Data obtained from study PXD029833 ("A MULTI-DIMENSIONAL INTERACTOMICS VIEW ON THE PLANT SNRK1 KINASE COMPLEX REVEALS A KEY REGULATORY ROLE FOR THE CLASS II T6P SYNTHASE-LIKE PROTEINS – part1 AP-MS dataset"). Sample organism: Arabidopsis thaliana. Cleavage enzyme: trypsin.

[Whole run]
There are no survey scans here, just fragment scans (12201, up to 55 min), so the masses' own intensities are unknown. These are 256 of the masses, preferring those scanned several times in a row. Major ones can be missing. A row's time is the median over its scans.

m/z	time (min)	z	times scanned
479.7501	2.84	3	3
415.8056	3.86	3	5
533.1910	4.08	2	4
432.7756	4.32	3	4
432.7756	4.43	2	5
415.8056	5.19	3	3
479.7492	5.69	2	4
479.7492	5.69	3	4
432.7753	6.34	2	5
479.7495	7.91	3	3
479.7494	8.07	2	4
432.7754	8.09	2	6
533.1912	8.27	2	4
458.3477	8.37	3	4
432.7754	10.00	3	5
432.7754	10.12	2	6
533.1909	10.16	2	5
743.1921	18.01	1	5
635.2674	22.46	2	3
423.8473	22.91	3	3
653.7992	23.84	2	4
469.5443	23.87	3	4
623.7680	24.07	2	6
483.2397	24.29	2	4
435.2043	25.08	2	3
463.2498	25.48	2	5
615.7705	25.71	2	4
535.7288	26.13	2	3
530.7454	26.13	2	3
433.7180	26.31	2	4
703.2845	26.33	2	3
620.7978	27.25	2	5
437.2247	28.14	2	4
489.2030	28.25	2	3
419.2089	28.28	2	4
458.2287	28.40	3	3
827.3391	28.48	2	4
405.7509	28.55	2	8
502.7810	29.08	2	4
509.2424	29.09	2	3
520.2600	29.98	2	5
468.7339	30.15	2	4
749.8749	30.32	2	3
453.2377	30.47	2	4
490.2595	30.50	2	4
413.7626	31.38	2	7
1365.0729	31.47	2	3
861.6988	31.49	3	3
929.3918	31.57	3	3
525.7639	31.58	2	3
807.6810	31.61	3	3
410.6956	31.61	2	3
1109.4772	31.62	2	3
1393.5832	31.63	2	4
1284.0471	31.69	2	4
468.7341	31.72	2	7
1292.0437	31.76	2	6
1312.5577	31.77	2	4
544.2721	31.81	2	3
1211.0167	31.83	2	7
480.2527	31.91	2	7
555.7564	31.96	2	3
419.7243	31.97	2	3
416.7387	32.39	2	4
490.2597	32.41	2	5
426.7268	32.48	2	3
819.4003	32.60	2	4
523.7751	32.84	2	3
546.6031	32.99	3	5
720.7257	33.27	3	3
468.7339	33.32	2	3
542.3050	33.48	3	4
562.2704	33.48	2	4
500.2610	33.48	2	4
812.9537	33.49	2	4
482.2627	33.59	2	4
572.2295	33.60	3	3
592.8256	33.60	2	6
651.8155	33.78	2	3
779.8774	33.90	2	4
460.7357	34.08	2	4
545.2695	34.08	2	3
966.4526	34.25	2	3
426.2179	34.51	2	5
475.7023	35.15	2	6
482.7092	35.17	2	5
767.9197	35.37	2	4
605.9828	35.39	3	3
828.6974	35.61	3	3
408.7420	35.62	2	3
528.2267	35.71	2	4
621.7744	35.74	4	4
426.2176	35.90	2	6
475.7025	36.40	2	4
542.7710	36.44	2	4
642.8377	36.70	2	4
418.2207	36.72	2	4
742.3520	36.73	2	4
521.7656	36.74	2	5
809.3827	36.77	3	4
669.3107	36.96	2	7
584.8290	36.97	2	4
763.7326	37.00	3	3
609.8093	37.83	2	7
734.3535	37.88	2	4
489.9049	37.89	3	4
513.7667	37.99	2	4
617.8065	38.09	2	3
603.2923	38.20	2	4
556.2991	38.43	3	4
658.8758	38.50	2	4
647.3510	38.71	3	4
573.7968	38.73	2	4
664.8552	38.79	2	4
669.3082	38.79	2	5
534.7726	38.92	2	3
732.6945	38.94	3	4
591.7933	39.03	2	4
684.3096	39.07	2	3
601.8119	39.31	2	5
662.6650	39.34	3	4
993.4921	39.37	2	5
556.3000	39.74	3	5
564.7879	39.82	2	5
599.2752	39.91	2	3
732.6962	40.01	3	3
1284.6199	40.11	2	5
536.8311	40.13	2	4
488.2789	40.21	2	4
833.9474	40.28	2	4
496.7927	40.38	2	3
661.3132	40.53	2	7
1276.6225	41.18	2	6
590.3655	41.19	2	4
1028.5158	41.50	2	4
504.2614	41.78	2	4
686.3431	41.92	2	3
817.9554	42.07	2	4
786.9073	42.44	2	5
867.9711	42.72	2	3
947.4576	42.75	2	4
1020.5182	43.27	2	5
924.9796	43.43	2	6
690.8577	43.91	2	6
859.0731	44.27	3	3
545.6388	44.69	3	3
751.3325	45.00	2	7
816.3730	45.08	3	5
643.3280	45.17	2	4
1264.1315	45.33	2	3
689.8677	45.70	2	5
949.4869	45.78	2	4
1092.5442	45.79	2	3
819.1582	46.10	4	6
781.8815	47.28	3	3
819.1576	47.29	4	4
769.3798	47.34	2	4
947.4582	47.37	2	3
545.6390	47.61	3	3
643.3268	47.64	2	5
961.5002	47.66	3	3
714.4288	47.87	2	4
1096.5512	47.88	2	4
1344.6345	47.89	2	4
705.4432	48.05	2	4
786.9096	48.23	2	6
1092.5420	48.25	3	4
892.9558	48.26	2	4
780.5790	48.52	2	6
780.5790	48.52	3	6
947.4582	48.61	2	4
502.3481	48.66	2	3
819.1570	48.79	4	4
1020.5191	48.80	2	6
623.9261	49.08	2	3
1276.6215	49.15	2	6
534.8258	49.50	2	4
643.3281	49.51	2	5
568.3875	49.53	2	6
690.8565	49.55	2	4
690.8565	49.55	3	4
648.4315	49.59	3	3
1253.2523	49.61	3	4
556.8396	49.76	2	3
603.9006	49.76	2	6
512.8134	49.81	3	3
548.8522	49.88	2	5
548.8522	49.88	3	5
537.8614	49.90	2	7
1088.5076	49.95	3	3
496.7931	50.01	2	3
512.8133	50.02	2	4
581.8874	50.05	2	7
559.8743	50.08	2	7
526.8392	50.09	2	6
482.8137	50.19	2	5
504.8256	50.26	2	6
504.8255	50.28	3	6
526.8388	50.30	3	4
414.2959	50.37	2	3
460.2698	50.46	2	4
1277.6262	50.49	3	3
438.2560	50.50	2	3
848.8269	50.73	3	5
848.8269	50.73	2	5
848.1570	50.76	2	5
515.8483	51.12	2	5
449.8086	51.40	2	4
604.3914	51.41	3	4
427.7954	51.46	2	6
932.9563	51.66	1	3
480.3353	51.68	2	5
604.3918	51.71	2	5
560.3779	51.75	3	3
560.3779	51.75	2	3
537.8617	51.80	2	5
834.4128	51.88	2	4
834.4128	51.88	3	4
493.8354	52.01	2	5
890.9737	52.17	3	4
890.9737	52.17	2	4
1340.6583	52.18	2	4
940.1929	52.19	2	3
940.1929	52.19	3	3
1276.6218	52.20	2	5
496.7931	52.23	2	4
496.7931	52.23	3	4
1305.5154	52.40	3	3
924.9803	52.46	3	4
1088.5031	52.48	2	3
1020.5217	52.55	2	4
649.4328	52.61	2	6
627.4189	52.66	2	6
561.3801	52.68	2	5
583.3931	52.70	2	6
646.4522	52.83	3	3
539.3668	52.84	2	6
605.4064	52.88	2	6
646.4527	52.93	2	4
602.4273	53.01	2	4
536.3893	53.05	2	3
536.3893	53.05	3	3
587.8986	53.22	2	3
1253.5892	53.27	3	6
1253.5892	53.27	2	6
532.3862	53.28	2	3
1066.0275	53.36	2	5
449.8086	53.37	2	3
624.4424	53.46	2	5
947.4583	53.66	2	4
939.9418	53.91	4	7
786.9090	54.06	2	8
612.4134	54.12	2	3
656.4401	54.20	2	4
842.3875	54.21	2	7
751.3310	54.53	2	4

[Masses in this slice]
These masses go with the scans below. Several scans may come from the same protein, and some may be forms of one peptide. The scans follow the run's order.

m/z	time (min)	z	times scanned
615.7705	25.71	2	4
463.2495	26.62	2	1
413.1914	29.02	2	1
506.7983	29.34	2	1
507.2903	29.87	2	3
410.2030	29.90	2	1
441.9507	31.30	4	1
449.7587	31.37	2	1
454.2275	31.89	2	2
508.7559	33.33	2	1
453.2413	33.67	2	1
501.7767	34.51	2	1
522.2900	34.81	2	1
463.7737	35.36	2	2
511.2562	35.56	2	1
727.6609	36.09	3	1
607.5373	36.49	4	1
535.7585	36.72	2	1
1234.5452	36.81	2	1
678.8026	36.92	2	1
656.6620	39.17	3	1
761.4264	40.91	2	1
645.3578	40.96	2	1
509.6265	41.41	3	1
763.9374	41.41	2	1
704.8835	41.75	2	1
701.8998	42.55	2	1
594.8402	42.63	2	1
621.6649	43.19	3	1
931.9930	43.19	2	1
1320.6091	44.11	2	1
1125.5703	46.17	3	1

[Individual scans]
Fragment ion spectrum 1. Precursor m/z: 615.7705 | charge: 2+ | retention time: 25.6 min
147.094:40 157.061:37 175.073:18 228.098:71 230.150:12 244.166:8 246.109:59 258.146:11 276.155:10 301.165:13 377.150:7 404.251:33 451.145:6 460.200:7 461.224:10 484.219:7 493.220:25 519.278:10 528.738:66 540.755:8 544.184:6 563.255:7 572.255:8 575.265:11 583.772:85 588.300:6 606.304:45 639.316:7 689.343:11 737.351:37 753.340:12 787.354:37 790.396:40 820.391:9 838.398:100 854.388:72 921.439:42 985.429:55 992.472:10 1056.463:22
Fragment ions:
276.155: y2
404.251: y3
519.278: y4
606.304: y5
737.351: y6
838.398: y7
985.429: y8
493.220: y8++
1056.463: y9
528.738: y9++
572.255: y10++
175.073: b2
246.109: b3
258.146: y2-H2O
588.300: y5-H2O
820.391: y7-H2O
921.439: y8-CH4SO
461.224: y8-CH4SO++
484.219: y8-H2O++
992.472: y9-CH4SO
563.255: y10-H2O++
157.061: b2-H2O
228.098: b3-H2O
583.772: precursor-CH4SO++
460.200: internal-SDKE
Proposed sequence: SSAM(ox)TMSDKEK - medium / SSAMTM(ox)SDKEK - very low
These differ only in where the modification sits.
Source protein: Probable alpha,alpha-trehalose-phosphate synthase [UDP-forming] 11 (TPS11, Q9ZV48)

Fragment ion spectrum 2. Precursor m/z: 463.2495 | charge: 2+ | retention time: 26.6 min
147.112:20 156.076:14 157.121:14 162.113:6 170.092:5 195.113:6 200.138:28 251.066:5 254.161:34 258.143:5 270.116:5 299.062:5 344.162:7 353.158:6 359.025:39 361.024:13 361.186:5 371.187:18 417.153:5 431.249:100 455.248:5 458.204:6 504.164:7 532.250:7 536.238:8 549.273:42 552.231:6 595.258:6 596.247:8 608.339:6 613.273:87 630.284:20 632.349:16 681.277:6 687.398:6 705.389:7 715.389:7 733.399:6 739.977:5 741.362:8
Fragment ions:
156.076: y1
270.116: y2
417.153: y3
613.273: y5
741.362: y6
371.187: y6++
353.158: y3-CH4SO
549.273: y5-CH4SO
596.247: y5-NH3
431.249: precursor-CH4SO++
344.162: internal-PVM(ox)
458.204: internal-PVM(ox)N
Proposed sequence: IAKPVM(ox)NH - high
Source protein: Probable alpha,alpha-trehalose-phosphate synthase [UDP-forming] 11 (TPS11, Q9ZV48)

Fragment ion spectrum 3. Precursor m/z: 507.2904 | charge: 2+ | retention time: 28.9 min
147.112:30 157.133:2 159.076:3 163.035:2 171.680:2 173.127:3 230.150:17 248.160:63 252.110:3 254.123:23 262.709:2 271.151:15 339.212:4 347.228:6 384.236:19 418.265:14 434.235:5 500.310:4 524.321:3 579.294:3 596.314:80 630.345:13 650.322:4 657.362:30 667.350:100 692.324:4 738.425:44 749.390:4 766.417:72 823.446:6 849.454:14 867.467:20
Fragment ions:
147.112: y1
248.160: y2
347.228: y3
418.265: y4
630.345: y6
271.151: b2
384.236: b3
596.314: b5
667.350: b6
766.417: b7
867.467: b8
434.235: b8++
230.150: y2-H2O
254.123: b2-NH3
650.322: b6-NH3
749.390: b7-NH3
849.454: b8-H2O
738.425: a7
Proposed sequence: NRIPN(deam)AVTK - high
Source protein: Probable alpha,alpha-trehalose-phosphate synthase [UDP-forming] 11 (TPS11, Q9ZV48)

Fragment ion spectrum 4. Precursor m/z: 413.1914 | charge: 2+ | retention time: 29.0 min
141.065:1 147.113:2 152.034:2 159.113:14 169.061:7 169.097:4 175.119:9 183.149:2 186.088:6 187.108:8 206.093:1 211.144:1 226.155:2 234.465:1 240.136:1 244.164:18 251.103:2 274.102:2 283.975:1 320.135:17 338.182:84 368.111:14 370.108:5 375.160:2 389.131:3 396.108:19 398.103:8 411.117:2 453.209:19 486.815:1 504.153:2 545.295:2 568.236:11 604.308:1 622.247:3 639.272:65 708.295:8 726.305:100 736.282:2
Fragment ions:
175.119: y1
338.182: y2
453.209: y3
568.236: y4
639.272: y5
726.305: y6
187.108: b2
622.247: y5-NH3
708.295: y6-H2O
169.097: b2-H2O
240.136: b3-H2O
159.113: a2
274.102: internal-SAD
389.131: internal-SADD
Proposed sequence: VSADDYR - high
Source protein: Probable alpha,alpha-trehalose-phosphate synthase [UDP-forming] 11 (TPS11, Q9ZV48)

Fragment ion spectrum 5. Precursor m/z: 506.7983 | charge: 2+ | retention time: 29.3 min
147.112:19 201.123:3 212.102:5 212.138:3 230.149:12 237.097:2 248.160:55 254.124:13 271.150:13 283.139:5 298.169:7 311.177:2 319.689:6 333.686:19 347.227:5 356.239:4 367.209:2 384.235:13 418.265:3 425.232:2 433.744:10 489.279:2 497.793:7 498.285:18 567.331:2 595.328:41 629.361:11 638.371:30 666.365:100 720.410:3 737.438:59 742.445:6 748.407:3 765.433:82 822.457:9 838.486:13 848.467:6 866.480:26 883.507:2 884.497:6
Compared with scan 3, this peptide measures about 0.98 Da lighter. Recurring here: scan 3's b2, b3, y1, y2, y3 and y4. Shifted by that mass, divided by the ion's charge: that scan's b5 to 595.328, b6 to 666.365, b7 to 765.433, b8 to 866.480, b8++ to 433.744.
Fragment ions:
147.112: y1
248.160: y2
347.227: y3
418.265: y4
629.361: y6
742.445: y7
271.150: b2
384.235: b3
595.328: b5
298.169: b5++
666.365: b6
333.686: b6++
765.433: b7
866.480: b8
433.744: b8++
230.149: y2-H2O
201.123: y4-NH3++
254.124: b2-NH3
367.209: b3-NH3
748.407: b7-NH3
848.467: b8-H2O
425.232: b8-NH3++
356.239: a3
567.331: a5
638.371: a6
737.438: a7
838.486: a8
497.793: precursor-H2O++
498.285: precursor-NH3++
212.102: internal-PN
283.139: internal-PNA
Proposed sequence: NRIPNAVTK - high
Source protein: Probable alpha,alpha-trehalose-phosphate synthase [UDP-forming] 11 (TPS11, Q9ZV48)

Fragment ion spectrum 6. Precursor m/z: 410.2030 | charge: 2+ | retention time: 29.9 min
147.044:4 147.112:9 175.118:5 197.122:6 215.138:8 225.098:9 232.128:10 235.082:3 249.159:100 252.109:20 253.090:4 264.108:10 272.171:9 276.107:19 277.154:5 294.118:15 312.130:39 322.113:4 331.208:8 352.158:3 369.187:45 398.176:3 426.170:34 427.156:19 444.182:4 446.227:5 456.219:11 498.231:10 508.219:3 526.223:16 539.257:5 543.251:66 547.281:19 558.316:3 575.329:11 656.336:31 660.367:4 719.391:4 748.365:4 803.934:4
Fragment ions:
232.128: y2
369.187: y3
456.219: y4
543.251: y5
656.336: y6
277.154: b2
352.158: y3-NH3
526.223: y5-NH3
249.159: a2
225.098: internal-SH
252.109: internal-HN
294.118: internal-SSH-H2O
312.130: internal-SSH
426.170: internal-SSHN
Proposed sequence: YISSHNV - high
Source protein: Probable alpha,alpha-trehalose-phosphate synthase [UDP-forming] 11 (TPS11, Q9ZV48)

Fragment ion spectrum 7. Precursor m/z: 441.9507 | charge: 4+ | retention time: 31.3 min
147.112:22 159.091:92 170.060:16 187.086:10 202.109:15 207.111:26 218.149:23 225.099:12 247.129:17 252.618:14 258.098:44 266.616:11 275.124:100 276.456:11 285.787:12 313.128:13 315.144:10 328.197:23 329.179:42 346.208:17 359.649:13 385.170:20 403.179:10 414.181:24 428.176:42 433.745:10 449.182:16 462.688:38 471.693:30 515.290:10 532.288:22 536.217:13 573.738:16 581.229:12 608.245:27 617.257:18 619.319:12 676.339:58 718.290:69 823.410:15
Fragment ions:
147.112: y1
218.149: y2
346.208: y3
532.288: y4
619.319: y5
676.339: y6
823.410: y7
275.124: b2
403.179: b3
266.616: b4++
718.290: b6
359.649: b6++
428.176: b7++
285.787: b7+++
471.693: b8++
573.738: b10++
617.257: b11++
328.197: y3-H2O
329.179: y3-NH3
385.170: b3-H2O
462.688: b8-H2O++
536.217: b9-H2O++
608.245: b11-H2O++
247.129: a2
225.099: internal-HS
315.144: internal-WQ
159.091: immonium W
Proposed sequence: HHQEADHSFGSWQAK - high
Source protein: Probable alpha,alpha-trehalose-phosphate synthase [UDP-forming] 11 (TPS11, Q9ZV48)

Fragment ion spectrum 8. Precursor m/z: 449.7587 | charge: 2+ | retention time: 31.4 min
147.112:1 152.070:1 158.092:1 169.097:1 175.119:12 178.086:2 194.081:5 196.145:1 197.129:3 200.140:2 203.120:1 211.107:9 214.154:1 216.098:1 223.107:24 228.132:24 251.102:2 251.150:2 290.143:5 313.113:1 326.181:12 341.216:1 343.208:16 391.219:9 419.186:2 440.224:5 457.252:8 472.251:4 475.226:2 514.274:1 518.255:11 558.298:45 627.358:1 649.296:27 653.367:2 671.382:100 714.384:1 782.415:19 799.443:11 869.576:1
Fragment ions:
175.119: y1
343.208: y3
457.252: y4
558.298: y5
671.382: y6
799.443: y7
228.132: b2
341.216: b3
653.367: b6
158.092: y1-NH3
326.181: y3-NH3
440.224: y4-NH3
782.415: y7-NH3
391.219: y7-H2O++
211.107: b2-NH3
200.140: a2
169.097: internal-PA
216.098: internal-TN
Proposed sequence: VQITNPAR - high
Source protein: Probable alpha,alpha-trehalose-phosphate synthase [UDP-forming] 11 (TPS11, Q9ZV48)

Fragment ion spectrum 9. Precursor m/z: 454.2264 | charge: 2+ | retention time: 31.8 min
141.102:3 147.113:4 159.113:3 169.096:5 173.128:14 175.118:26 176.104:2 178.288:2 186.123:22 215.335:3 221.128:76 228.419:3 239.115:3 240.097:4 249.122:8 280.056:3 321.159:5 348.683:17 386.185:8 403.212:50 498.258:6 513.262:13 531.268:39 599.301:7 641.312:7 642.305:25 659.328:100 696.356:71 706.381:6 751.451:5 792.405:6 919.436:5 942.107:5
Fragment ions:
175.118: y1
403.212: y3
531.268: y4
659.328: y5
249.122: b2
386.185: y3-NH3
513.262: y4-H2O
642.305: y5-NH3
221.128: a2
Proposed sequence: TFQQPMR - high
Source protein: a variant or close relative of Probable alpha,alpha-trehalose-phosphate synthase [UDP-forming] 11 (TPS11, Q9ZV48)

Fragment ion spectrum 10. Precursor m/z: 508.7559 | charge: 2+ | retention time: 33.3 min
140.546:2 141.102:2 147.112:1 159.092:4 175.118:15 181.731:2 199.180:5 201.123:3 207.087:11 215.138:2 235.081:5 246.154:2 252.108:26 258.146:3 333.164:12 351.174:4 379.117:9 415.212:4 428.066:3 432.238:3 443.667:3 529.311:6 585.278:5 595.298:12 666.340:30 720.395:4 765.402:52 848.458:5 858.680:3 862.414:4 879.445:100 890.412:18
Fragment ions:
175.118: y1
246.154: y2
432.238: y3
595.298: y4
666.340: y5
765.402: y6
879.445: y7
252.108: b2
351.174: b3
585.278: b5
415.212: y3-NH3
862.414: y7-NH3
235.081: b2-NH3
333.164: b3-H2O
159.092: immonium W
Proposed sequence: HNVAYWAR - high
Source protein: Probable alpha,alpha-trehalose-phosphate synthase [UDP-forming] 11 (TPS11, Q9ZV48)

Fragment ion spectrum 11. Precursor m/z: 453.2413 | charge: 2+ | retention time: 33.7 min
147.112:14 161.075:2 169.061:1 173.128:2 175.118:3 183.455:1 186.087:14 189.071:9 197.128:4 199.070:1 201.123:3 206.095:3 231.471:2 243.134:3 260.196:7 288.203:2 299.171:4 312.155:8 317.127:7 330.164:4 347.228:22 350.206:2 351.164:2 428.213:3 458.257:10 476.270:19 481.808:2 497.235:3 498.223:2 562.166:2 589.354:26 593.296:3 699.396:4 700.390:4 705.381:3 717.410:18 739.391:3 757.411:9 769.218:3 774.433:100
Fragment ions:
147.112: y1
260.196: y2
347.228: y3
476.270: y4
589.354: y5
717.410: y6
774.433: y7
189.071: b2
317.127: b3
458.257: y4-H2O
699.396: y6-H2O
700.390: y6-NH3
350.206: y6-H2O++
757.411: y7-NH3
161.075: a2
173.128: internal-SI-CO
186.087: internal-GQ
201.123: internal-SI
243.134: internal-IE
299.171: internal-GQI
312.155: internal-IES-H2O
330.164: internal-IES
428.213: internal-GQIE
Proposed sequence: MGQIESIK - high
Source protein: Probable alpha,alpha-trehalose-phosphate synthase [UDP-forming] 11 (TPS11, Q9ZV48)

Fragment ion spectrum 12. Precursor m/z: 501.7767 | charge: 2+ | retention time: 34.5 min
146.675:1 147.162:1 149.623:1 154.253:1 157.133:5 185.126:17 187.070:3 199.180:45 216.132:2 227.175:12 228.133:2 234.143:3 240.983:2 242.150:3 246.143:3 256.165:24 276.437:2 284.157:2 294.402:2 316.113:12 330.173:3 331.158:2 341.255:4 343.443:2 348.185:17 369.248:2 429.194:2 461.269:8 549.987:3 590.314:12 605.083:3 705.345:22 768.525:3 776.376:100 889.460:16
Fragment ions:
234.143: y2
348.185: y3
461.269: y4
590.314: y5
705.345: y6
776.376: y7
889.460: y8
227.175: b2
216.132: y2-H2O
330.173: y3-H2O
331.158: y3-NH3
199.180: a2
157.133: internal-IA-CO
185.126: internal-IA
187.070: internal-AD
228.133: internal-IN
316.113: internal-ADE
429.194: internal-IADE
Proposed sequence: LIADEINSK - high
Source protein: Probable alpha,alpha-trehalose-phosphate synthase [UDP-forming] 11 (TPS11, Q9ZV48)

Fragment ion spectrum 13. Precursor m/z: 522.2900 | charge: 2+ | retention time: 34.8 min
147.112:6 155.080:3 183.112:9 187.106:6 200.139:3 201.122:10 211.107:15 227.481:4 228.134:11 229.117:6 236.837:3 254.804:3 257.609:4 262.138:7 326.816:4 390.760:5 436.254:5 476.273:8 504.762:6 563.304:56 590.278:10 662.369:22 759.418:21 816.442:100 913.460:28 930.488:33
Fragment ions:
147.112: y1
262.138: y2
476.273: y4
563.304: y5
662.369: y6
759.418: y7
816.442: y8
930.488: y9
228.134: b2
913.460: y9-NH3
211.107: b2-NH3
200.139: a2
155.080: internal-GP
187.106: internal-VS
201.122: internal-LD-CO
229.117: internal-LD
Proposed sequence: INGPVSTLDK - high
Source protein: Probable alpha,alpha-trehalose-phosphate synthase [UDP-forming] 11 (TPS11, Q9ZV48)

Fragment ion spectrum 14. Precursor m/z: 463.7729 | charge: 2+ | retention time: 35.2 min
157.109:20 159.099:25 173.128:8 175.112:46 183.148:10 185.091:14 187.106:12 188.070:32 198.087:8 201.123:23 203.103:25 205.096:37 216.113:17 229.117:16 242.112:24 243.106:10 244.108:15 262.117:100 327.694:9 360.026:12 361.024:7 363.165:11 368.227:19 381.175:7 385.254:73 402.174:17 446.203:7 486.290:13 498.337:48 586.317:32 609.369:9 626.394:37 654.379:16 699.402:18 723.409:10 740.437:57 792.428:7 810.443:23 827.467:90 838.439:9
Fragment ions:
385.254: y3
498.337: y4
626.394: y5
740.437: y6
827.467: y7
187.106: b2
157.109: y1-H2O
368.227: y3-NH3
609.369: y5-NH3
723.409: y6-NH3
810.443: y7-NH3
Proposed sequence: VSNQLPLR - high
Source protein: Probable alpha,alpha-trehalose-phosphate synthase [UDP-forming] 11 (TPS11, Q9ZV48)

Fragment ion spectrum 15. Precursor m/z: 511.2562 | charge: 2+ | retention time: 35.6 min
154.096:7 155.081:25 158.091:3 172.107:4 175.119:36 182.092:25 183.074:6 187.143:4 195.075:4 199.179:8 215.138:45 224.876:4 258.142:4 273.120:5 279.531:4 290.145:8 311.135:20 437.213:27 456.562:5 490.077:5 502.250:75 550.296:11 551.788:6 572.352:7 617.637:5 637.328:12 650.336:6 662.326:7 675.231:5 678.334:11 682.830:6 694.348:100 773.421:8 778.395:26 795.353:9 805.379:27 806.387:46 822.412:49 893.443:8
Fragment ions:
175.119: y1
290.145: y2
437.213: y3
550.296: y4
637.328: y5
694.348: y6
822.412: y7
893.443: y8
158.091: y1-NH3
273.120: y2-NH3
805.379: y7-NH3
182.092: b2-H2O
183.074: b2-NH3
311.135: b3-NH3
172.107: a2
502.250: precursor-H2O++
258.142: internal-GSL
Proposed sequence: QAQGSLFDR - high
Source protein: Probable alpha,alpha-trehalose-phosphate synthase [UDP-forming] 11 (TPS11, Q9ZV48)

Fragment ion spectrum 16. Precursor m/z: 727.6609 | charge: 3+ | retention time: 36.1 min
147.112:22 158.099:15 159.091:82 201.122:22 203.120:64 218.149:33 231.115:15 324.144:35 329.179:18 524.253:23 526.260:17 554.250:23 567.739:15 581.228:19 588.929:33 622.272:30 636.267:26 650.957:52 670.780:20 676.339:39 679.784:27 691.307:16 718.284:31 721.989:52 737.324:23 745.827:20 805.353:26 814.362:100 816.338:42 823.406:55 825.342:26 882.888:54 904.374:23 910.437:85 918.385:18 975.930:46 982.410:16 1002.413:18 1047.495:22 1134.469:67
Compared with scan 7, the neutral mass is about 416.19 Da heavier. Recurring here: scan 7's y1, y2, y6 and y7. Moved by the same mass, divided by the ion's charge: that scan's b2 to 691.307 (b5 here), b6 to 1134.469 (b9 here), b6++ to 567.739 (b9++ here), b7++ to 636.267 (b10++ here), b8++ to 679.784 (b11++ here).
Fragment ions:
147.112: y1
218.149: y2
676.339: y6
823.406: y7
910.437: y8
1047.495: y9
524.253: y9++
745.827: y13++
814.362: y14++
882.888: y15++
588.929: y15+++
975.930: y16++
650.957: y16+++
231.115: b2
554.250: b4
691.307: b5
1134.469: b9
567.739: b9++
636.267: b10++
679.784: b11++
825.342: b14++
918.385: b15++
982.410: b16++
201.122: y2-NH3
329.179: y3-NH3
737.324: y13-NH3++
805.353: y14-H2O++
1002.413: b8-NH3
670.780: b11-H2O++
816.338: b14-H2O++
203.120: a2
526.260: a4
721.989: precursor-NH3+++
324.144: internal-WH
159.091: immonium W
Proposed sequence: MVWHHQEADHSFGSWQAK - high
Source protein: Probable alpha,alpha-trehalose-phosphate synthase [UDP-forming] 11 (TPS11, Q9ZV48)

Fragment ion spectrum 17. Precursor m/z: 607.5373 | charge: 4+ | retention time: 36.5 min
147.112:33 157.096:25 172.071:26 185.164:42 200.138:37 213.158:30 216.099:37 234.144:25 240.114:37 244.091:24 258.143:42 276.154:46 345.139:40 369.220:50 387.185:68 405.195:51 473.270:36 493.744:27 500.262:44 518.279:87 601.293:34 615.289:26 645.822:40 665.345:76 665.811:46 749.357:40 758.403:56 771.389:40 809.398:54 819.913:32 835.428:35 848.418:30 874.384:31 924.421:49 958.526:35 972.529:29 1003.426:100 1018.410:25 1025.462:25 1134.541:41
Fragment ions:
147.112: y1
276.154: y2
405.195: y3
518.279: y4
665.345: y5
809.398: y7
924.421: y8
1025.462: y9
601.293: b10++
665.811: b11++
258.143: y2-H2O
387.185: y3-H2O
345.139: internal-ATDG
Proposed sequence: IAKPVMNHYM(ox)EATDGSFIEEK via the M+1 peak - medium
Source protein: Probable alpha,alpha-trehalose-phosphate synthase [UDP-forming] 11 (TPS11, Q9ZV48), if the peptide is right

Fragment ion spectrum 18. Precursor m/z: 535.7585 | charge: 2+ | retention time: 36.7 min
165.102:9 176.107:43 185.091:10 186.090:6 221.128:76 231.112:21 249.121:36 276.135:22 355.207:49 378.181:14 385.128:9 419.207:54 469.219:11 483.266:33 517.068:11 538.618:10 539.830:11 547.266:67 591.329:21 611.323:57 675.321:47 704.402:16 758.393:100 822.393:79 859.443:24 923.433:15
Fragment ions:
419.207: y3
547.266: y4
675.321: y5
822.393: y6
923.433: y7
249.121: b2
355.207: y3-CH4SO
483.266: y4-CH4SO
611.323: y5-CH4SO
758.393: y6-CH4SO
859.443: y7-CH4SO
231.112: b2-H2O
378.181: b3-H2O
221.128: a2
276.135: internal-FQ
Proposed sequence: FTFQQPM(ox)R - high
Source protein: a variant or close relative of Probable alpha,alpha-trehalose-phosphate synthase [UDP-forming] 11 (TPS11, Q9ZV48)

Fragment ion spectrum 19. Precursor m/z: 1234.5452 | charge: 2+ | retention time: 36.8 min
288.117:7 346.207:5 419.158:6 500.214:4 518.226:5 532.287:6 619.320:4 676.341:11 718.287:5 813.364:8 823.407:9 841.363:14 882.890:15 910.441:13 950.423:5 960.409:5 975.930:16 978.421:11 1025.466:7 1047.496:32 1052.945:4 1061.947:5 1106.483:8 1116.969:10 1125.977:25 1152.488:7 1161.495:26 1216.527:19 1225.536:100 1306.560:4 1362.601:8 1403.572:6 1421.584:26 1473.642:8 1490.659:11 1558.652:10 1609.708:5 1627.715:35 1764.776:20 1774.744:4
Relative to scan 16, this peptide measures about 287.11 Da heavier. The peaks in common include scan 16's y6, y7, y8, y9, y15++ and y16++. Shifted by that mass, divided by the ion's charge: scan 16's b2 to 518.226 (b5 here), b4 to 841.363 (b7 here), b5 to 978.421 (b8 here), b9 to 1421.584 (b12 here), b15++ to 1061.947 (b18++ here).
Fragment ions:
346.207: y3
532.287: y4
619.320: y5
676.341: y6
823.407: y7
910.441: y8
1047.496: y9
1362.601: y12
1490.659: y13
1627.715: y14
1764.776: y15
882.890: y15++
975.930: y16++
1025.466: y17++
288.117: b3
419.158: b4
518.226: b5
841.363: b7
978.421: b8
1106.483: b9
1306.560: b11
1421.584: b12
1558.652: b13
1061.947: b18++
1125.977: b19++
1161.495: b20++
1216.527: y11-NH3
1473.642: y13-NH3
1609.708: y14-H2O
500.214: b5-H2O
960.409: b8-H2O
1403.572: b12-H2O
1774.744: b15-H2O
1052.945: b18-H2O++
1116.969: b19-H2O++
1152.488: b20-H2O++
813.364: a7
950.423: a8
1225.536: precursor-H2O++
Proposed sequence: ESAMVWHHQEADHSFGSWQAK - high
Source protein: Probable alpha,alpha-trehalose-phosphate synthase [UDP-forming] 11 (TPS11, Q9ZV48)

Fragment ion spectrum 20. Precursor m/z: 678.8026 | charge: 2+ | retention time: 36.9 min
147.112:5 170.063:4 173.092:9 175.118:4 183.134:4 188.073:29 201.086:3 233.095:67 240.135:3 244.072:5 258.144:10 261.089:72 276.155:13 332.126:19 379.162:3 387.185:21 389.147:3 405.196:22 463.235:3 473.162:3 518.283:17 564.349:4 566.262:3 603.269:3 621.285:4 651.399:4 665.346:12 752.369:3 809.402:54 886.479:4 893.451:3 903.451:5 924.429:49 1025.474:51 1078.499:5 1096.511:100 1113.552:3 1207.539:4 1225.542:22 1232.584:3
Fragment ions:
147.112: y1
276.155: y2
405.196: y3
518.283: y4
665.346: y5
809.402: y7
924.429: y8
1025.474: y9
1096.511: y10
1225.542: y11
261.089: b2
332.126: b3
258.144: y2-H2O
387.185: y3-H2O
1078.499: y10-H2O
1207.539: y11-H2O
233.095: a2
173.092: internal-AT
201.086: internal-EA
Proposed sequence: MEATDGSFIEEK - high
Source protein: Probable alpha,alpha-trehalose-phosphate synthase [UDP-forming] 11 (TPS11, Q9ZV48)

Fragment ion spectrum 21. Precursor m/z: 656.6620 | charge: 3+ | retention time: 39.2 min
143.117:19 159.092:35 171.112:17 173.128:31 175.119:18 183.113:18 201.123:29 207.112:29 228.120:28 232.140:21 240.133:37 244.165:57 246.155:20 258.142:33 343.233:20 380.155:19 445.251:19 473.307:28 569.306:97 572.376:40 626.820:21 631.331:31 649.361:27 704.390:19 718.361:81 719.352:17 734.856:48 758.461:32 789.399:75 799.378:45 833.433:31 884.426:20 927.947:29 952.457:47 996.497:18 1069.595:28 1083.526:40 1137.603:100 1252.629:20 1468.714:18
Fragment ions:
244.165: y2
473.307: y4
572.376: y5
758.461: y6
1137.603: y11
569.306: y11++
1252.629: y12
626.820: y12++
1468.714: y14
734.856: y14++
799.378: y15++
884.426: y17++
927.947: y18++
201.123: b2
258.142: b3
183.113: b2-H2O
240.133: b3-H2O
173.128: a2
143.117: internal-GL-CO
171.112: internal-GL
380.155: internal-PN(-nh3)GGA
159.092: immonium W
Proposed sequence: LSGLETDDPN(-nh3)GGAWVTKPK - medium
Source protein: Probable alpha,alpha-trehalose-phosphate synthase [UDP-forming] 11 (TPS11, Q9ZV48), if the peptide is right

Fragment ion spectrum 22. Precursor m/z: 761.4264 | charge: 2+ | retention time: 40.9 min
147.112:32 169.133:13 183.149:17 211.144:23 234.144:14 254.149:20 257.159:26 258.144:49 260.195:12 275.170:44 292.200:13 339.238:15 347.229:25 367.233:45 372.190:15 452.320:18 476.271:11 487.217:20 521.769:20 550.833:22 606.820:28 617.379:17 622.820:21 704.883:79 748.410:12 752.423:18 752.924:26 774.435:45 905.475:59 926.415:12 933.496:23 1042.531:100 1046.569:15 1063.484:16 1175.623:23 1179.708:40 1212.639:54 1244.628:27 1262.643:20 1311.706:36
Against scan 11, the neutral mass is about 616.37 Da heavier. Recurring here: scan 11's y1, y2, y3, y4 and y7. Moved by the same mass: scan 11's b3 to 933.496 (b9 here).
Fragment ions:
147.112: y1
260.195: y2
347.229: y3
476.271: y4
774.435: y7
905.475: y8
1042.531: y9
521.769: y9++
1212.639: y11
606.820: y11++
1311.706: y12
704.883: y13++
211.144: b2
367.233: b4
617.379: b6
748.410: b7
933.496: b9
1046.569: b10
1175.623: b11
1262.643: b12
292.200: b3-H2O
622.820: b12-H2O++
183.149: a2
339.238: a4
752.423: precursor-H2O++
254.149: internal-PVG
752.924: precursor-H2O++ 13C
Proposed sequence: LPVGIHMGQIESIK - high
Source protein: Probable alpha,alpha-trehalose-phosphate synthase [UDP-forming] 11 (TPS11, Q9ZV48)

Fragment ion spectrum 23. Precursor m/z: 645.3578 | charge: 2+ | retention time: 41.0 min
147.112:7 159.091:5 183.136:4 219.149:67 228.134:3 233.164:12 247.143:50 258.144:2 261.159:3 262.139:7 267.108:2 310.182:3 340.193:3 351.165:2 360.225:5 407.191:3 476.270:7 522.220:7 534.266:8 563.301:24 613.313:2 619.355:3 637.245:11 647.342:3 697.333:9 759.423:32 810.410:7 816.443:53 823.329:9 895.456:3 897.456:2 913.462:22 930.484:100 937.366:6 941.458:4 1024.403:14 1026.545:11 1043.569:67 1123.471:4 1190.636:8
Relative to scan 13, the neutral mass is about 246.14 Da heavier. Shared peaks include that scan's y1, y2, y4, y5, y7, y8 and y9.
Fragment ions:
147.112: y1
262.139: y2
476.270: y4
563.301: y5
759.423: y7
816.443: y8
930.484: y9
1043.569: y10
1190.636: y11
247.143: b2
360.225: b3
913.462: y9-NH3
1026.545: y10-NH3
219.149: a2
228.134: internal-IN
233.164: internal-FI-CO
261.159: internal-FI
613.313: internal-PVSTLD
Proposed sequence: VFINGPVSTLDK - high
Source protein: Probable alpha,alpha-trehalose-phosphate synthase [UDP-forming] 11 (TPS11, Q9ZV48)

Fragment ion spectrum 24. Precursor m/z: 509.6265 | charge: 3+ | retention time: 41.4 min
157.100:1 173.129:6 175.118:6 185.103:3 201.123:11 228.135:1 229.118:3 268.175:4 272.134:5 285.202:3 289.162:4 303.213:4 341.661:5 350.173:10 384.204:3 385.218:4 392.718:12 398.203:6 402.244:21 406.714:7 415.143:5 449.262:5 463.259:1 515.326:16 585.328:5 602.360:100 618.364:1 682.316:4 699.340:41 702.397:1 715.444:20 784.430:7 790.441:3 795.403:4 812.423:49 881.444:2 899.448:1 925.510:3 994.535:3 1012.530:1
Fragment ions:
175.118: y1
289.162: y2
402.244: y3
515.326: y4
602.360: y5
715.444: y6
285.202: b2
699.340: b6
350.173: b6++
812.423: b7
406.714: b7++
925.510: b8
463.259: b8++
1012.530: b9
272.134: y2-NH3
385.218: y3-NH3
585.328: y5-NH3
268.175: b2-NH3
682.316: b6-NH3
341.661: b6-NH3++
795.403: b7-NH3
398.203: b7-NH3++
994.535: b9-H2O
784.430: a7
173.129: internal-IS-CO
201.123: internal-IS
228.135: internal-LN
229.118: internal-DL
415.143: internal-PSDD
Proposed sequence: KRPSDDLISLLNR - high
Source protein: Probable alpha,alpha-trehalose-phosphate synthase [UDP-forming] 11 (TPS11, Q9ZV48)

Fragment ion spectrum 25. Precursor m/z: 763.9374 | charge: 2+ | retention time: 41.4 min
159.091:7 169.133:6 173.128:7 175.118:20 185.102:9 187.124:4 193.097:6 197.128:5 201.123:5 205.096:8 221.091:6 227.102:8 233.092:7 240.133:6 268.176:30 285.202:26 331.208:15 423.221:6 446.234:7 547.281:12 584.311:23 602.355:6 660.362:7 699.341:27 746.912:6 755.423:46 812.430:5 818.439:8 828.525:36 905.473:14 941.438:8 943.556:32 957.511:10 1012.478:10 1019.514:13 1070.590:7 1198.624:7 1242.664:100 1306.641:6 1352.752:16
The same neutral mass as scan 24, in a different charge state and at about the same time. Shared peaks include that scan's b2, b6, b7, y1 and y5.
Fragment ions:
175.118: y1
602.355: y5
828.525: y7
943.556: y8
1242.664: y11
285.202: b2
584.311: b5
699.341: b6
812.430: b7
1352.752: b12
268.176: b2-NH3
755.423: precursor-NH3++
173.128: internal-IS-CO
201.123: internal-IS
Proposed sequence: KRPSDDLISLLNR - high
Source protein: Probable alpha,alpha-trehalose-phosphate synthase [UDP-forming] 11 (TPS11, Q9ZV48)

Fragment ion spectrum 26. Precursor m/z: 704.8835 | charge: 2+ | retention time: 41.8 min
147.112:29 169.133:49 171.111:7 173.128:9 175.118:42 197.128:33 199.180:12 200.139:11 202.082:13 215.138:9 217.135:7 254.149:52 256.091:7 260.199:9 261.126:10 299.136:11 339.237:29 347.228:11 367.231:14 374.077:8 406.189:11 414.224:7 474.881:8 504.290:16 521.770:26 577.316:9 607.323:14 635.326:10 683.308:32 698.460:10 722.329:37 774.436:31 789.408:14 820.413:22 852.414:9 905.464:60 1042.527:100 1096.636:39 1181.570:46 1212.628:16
Relative to scan 22, the neutral mass is about 113.09 Da lighter. The peaks in common include scan 22's y1, y2, y3, y7, y8, y9, y9++ and y11. Moved by the same mass: that scan's b4 to 254.149 (b3 here), b6 to 504.290 (b5 here), b7 to 635.326 (b6 here), b9 to 820.413 (b8 here).
Fragment ions:
147.112: y1
260.199: y2
347.228: y3
774.436: y7
905.464: y8
1042.527: y9
521.770: y9++
1212.628: y11
197.128: b2
254.149: b3
367.231: b4
504.290: b5
635.326: b6
820.413: b8
169.133: a2
339.237: a4
171.111: internal-GI
Proposed sequence: PVGIHMGQIESIK - high
Source protein: Probable alpha,alpha-trehalose-phosphate synthase [UDP-forming] 11 (TPS11, Q9ZV48)

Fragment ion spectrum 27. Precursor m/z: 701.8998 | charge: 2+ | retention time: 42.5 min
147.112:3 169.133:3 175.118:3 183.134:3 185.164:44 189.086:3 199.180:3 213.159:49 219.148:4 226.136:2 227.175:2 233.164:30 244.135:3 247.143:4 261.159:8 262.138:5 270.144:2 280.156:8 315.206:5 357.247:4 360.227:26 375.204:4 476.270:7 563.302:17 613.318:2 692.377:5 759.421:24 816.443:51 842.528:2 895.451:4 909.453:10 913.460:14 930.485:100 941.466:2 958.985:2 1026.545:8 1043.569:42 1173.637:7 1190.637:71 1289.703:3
Against scan 23, this peptide measures about 113.08 Da heavier. Shared peaks include that scan's y2, y4, y5, y7, y8, y9, y10 and y11. Moved by the same mass: scan 23's b2 to 360.227 (b3 here).
Fragment ions:
147.112: y1
262.138: y2
476.270: y4
563.302: y5
759.421: y7
816.443: y8
930.485: y9
1043.569: y10
1190.637: y11
1289.703: y12
213.159: b2
360.227: b3
913.460: y9-NH3
1026.545: y10-NH3
185.164: a2
189.086: internal-ST
219.148: internal-VF-CO
233.164: internal-FI-CO
247.143: internal-VF
261.159: internal-FI
375.204: internal-FIN
613.318: internal-PVSTLD
Proposed sequence: IVFINGPVSTLDK - high
Source protein: Probable alpha,alpha-trehalose-phosphate synthase [UDP-forming] 11 (TPS11, Q9ZV48)

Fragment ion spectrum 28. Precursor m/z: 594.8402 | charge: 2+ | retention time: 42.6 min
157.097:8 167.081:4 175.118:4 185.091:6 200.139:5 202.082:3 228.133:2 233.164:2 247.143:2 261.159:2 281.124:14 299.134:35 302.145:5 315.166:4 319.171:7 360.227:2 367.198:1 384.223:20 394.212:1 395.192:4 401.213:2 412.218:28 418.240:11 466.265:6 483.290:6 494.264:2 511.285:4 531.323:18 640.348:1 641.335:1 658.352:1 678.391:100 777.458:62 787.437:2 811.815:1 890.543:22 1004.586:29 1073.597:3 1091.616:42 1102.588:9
Fragment ions:
175.118: y1
319.171: y3
418.240: y4
531.323: y5
678.391: y6
777.458: y7
890.543: y8
1004.586: y9
1091.616: y10
185.091: b2
299.134: b3
412.218: b4
511.285: b5
658.352: b6
302.145: y3-NH3
401.213: y4-NH3
1073.597: y10-H2O
167.081: b2-H2O
281.124: b3-H2O
395.192: b4-NH3
494.264: b5-NH3
640.348: b6-H2O
157.097: a2
384.223: a4
483.290: a5
200.139: internal-NL-CO
202.082: internal-SN
228.133: internal-NL
233.164: internal-FI-CO
247.143: internal-VF
261.159: internal-FI
315.166: internal-SNL
360.227: internal-LVF
Proposed sequence: PSNLVFIVSGR - high
Source protein: Probable alpha,alpha-trehalose-phosphate synthase [UDP-forming] 11 (TPS11, Q9ZV48)

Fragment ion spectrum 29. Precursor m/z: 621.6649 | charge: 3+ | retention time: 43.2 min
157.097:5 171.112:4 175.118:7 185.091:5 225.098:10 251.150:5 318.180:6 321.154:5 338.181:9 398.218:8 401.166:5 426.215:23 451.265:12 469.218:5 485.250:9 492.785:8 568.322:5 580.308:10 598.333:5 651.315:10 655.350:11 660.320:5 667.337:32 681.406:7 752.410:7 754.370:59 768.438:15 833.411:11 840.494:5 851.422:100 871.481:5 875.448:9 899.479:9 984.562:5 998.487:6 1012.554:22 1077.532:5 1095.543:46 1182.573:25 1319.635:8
Fragment ions:
175.118: y1
338.181: y2
451.265: y3
580.308: y4
667.337: y5
754.370: y6
851.422: y7
426.215: y7++
998.487: y8
1095.543: y9
1182.573: y10
1319.635: y11
660.320: y11++
875.448: y15++
171.112: b2
681.406: b6
768.438: b7
1012.554: b9
321.154: y2-NH3
833.411: y7-H2O
1077.532: y9-H2O
651.315: y11-H2O++
984.562: a9
157.097: internal-SP-CO
185.091: internal-SP
225.098: internal-HS
251.150: internal-LH
318.180: internal-GIF
398.218: internal-FLH
401.166: internal-PSSE
469.218: internal-HSPF
485.250: internal-FLHS
Proposed sequence: LGIFLHSPFPSSEIYR - high
Source protein: Probable alpha,alpha-trehalose-phosphate synthase [UDP-forming] 11 (TPS11, Q9ZV48)

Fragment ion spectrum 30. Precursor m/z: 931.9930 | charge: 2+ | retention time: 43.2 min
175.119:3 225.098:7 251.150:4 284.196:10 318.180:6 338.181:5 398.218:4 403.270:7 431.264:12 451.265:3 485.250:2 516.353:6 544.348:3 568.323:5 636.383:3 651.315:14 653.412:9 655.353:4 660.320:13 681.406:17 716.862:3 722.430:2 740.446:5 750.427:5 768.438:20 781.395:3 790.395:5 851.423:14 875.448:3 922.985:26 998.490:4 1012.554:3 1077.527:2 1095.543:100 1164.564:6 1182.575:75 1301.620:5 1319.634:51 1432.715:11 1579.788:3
The same neutral mass as scan 29, at another charge and at about the same time. Recurring here: scan 29's y3, y7, y8, y9, y10, y11, y11++ and y15++.
Fragment ions:
175.119: y1
338.181: y2
451.265: y3
851.423: y7
998.490: y8
1095.543: y9
1182.575: y10
1319.634: y11
660.320: y11++
1432.715: y12
716.862: y12++
1579.788: y13
790.395: y13++
875.448: y15++
284.196: b3
431.264: b4
544.348: b5
681.406: b6
768.438: b7
1012.554: b9
1077.527: y9-H2O
1164.564: y10-H2O
1301.620: y11-H2O
651.315: y11-H2O++
781.395: y13-H2O++
750.427: b7-H2O
403.270: a4
516.353: a5
653.412: a6
740.446: a7
922.985: precursor-H2O++
225.098: internal-HS
251.150: internal-LH
318.180: internal-GIF
398.218: internal-FLH
485.250: internal-FLHS
Proposed sequence: LGIFLHSPFPSSEIYR - high
Source protein: Probable alpha,alpha-trehalose-phosphate synthase [UDP-forming] 11 (TPS11, Q9ZV48)

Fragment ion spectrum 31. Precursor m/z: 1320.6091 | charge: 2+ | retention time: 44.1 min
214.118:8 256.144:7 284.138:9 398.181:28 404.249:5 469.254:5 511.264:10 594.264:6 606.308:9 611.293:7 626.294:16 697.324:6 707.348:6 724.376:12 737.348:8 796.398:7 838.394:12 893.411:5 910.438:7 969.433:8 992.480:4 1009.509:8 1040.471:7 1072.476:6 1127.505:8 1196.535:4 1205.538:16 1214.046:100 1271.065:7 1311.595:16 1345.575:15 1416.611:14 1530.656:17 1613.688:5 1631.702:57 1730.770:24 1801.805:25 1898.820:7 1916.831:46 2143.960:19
Fragment ions:
404.249: y3
606.308: y5
737.348: y6
838.394: y7
969.433: y8
1040.471: y9
1127.505: y10
1345.575: y12
1416.611: y13
1530.656: y14
1631.702: y15
1730.770: y16
1801.805: y17
1916.831: y18
2143.960: y20
1072.476: y20++
1214.046: y22++
1271.065: y23++
214.118: b2
611.293: b5
724.376: b6
910.438: b8
1009.509: b9
1196.535: y11-H2O
1613.688: y15-H2O
1898.820: y18-H2O
1205.538: y22-NH3++
594.264: b5-NH3
707.348: b6-NH3
893.411: b8-NH3
992.480: b9-NH3
1311.595: precursor-H2O++
256.144: internal-PW-CO
284.138: internal-PW
398.181: internal-NPW
511.264: internal-PWNI
626.294: internal-PWNID
697.324: internal-PWNIDA
Proposed sequence: VNPWNIDAVTNAMSSAMTMSDKEK - high
Source protein: Probable alpha,alpha-trehalose-phosphate synthase [UDP-forming] 11 (TPS11, Q9ZV48)

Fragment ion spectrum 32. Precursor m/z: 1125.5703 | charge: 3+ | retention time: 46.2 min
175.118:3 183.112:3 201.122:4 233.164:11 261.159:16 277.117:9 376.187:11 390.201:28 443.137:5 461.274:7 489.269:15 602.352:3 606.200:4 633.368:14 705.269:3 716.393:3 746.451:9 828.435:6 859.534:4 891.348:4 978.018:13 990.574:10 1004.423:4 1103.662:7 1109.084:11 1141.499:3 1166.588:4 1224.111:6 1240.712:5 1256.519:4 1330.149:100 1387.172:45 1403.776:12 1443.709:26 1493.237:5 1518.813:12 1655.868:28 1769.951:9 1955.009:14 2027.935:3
Fragment ions:
175.118: y1
633.368: y5
746.451: y6
859.534: y7
990.574: y8
1103.662: y9
1240.712: y10
1403.776: y11
1518.813: y12
1655.868: y13
828.435: y13++
1955.009: y15
978.018: y15++
1109.084: y17++
1166.588: y18++
1224.111: y19++
1330.149: y21++
1387.172: y22++
1443.709: y23++
1493.237: y24++
261.159: b2
390.201: b3
489.269: b4
602.352: b5
716.393: b6
1141.499: b10-NH3
233.164: a2
461.274: a4
277.117: internal-FE
376.187: internal-FEV
443.137: internal-PDDD
606.200: internal-PDDDY
705.269: internal-PDDDYV
Proposed sequence: IFEVLNPDDDYVWIHDYHLMILPTFLR - high
Source protein: Probable alpha,alpha-trehalose-phosphate synthase [UDP-forming] 11 (TPS11, Q9ZV48)

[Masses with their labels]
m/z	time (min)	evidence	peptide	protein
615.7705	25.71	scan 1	SSAM(ox)TMSDKEK (site uncertain)	TPS11
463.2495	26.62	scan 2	IAKPVM(ox)NH	TPS11
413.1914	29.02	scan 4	VSADDYR	TPS11
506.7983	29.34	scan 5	NRIPNAVTK	TPS11
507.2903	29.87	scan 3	NRIPN(deam)AVTK	TPS11
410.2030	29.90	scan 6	YISSHNV	TPS11
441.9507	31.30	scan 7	HHQEADHSFGSWQAK	TPS11
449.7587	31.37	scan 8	VQITNPAR	TPS11
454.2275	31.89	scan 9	TFQQPMR	a variant or close relative of TPS11
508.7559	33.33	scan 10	HNVAYWAR	TPS11
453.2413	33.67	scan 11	MGQIESIK	TPS11
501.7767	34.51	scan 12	LIADEINSK	TPS11
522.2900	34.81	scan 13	INGPVSTLDK	TPS11
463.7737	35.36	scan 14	VSNQLPLR	TPS11
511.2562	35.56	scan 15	QAQGSLFDR	TPS11
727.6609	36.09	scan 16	MVWHHQEADHSFGSWQAK	TPS11
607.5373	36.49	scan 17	IAKPVMNHYM(ox)EATDGSFIEEK via the M+1 peak (uncertain)	TPS11, if the peptide is right
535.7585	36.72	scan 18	FTFQQPM(ox)R	a variant or close relative of TPS11
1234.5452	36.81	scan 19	ESAMVWHHQEADHSFGSWQAK	TPS11
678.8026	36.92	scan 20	MEATDGSFIEEK	TPS11
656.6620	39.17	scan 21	LSGLETDDPN(-nh3)GGAWVTKPK (uncertain)	TPS11, if the peptide is right
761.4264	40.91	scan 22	LPVGIHMGQIESIK	TPS11
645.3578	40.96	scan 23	VFINGPVSTLDK	TPS11
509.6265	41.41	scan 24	KRPSDDLISLLNR	TPS11
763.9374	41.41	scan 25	KRPSDDLISLLNR	TPS11
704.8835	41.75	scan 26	PVGIHMGQIESIK	TPS11
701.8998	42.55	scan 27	IVFINGPVSTLDK	TPS11
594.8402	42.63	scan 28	PSNLVFIVSGR	TPS11
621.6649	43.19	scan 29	LGIFLHSPFPSSEIYR	TPS11
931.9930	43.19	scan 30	LGIFLHSPFPSSEIYR	TPS11
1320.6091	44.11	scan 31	VNPWNIDAVTNAMSSAMTMSDKEK	TPS11
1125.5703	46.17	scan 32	IFEVLNPDDDYVWIHDYHLMILPTFLR	TPS11

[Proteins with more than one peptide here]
- Scans 1, 2, 3, 4, 5, 6, 7, 8, 9, 10, 11, 12, 13, 14, 15, 16, 18, 19, 20, 22, 23, 24, 25, 26, 27, 28, 29, 30, 31 and 32: 27 peptides of Probable alpha,alpha-trehalose-phosphate synthase [UDP-forming] 11 (TPS11, Q9ZV48) or of its close relatives. Scans 17 and 21 may belong here too.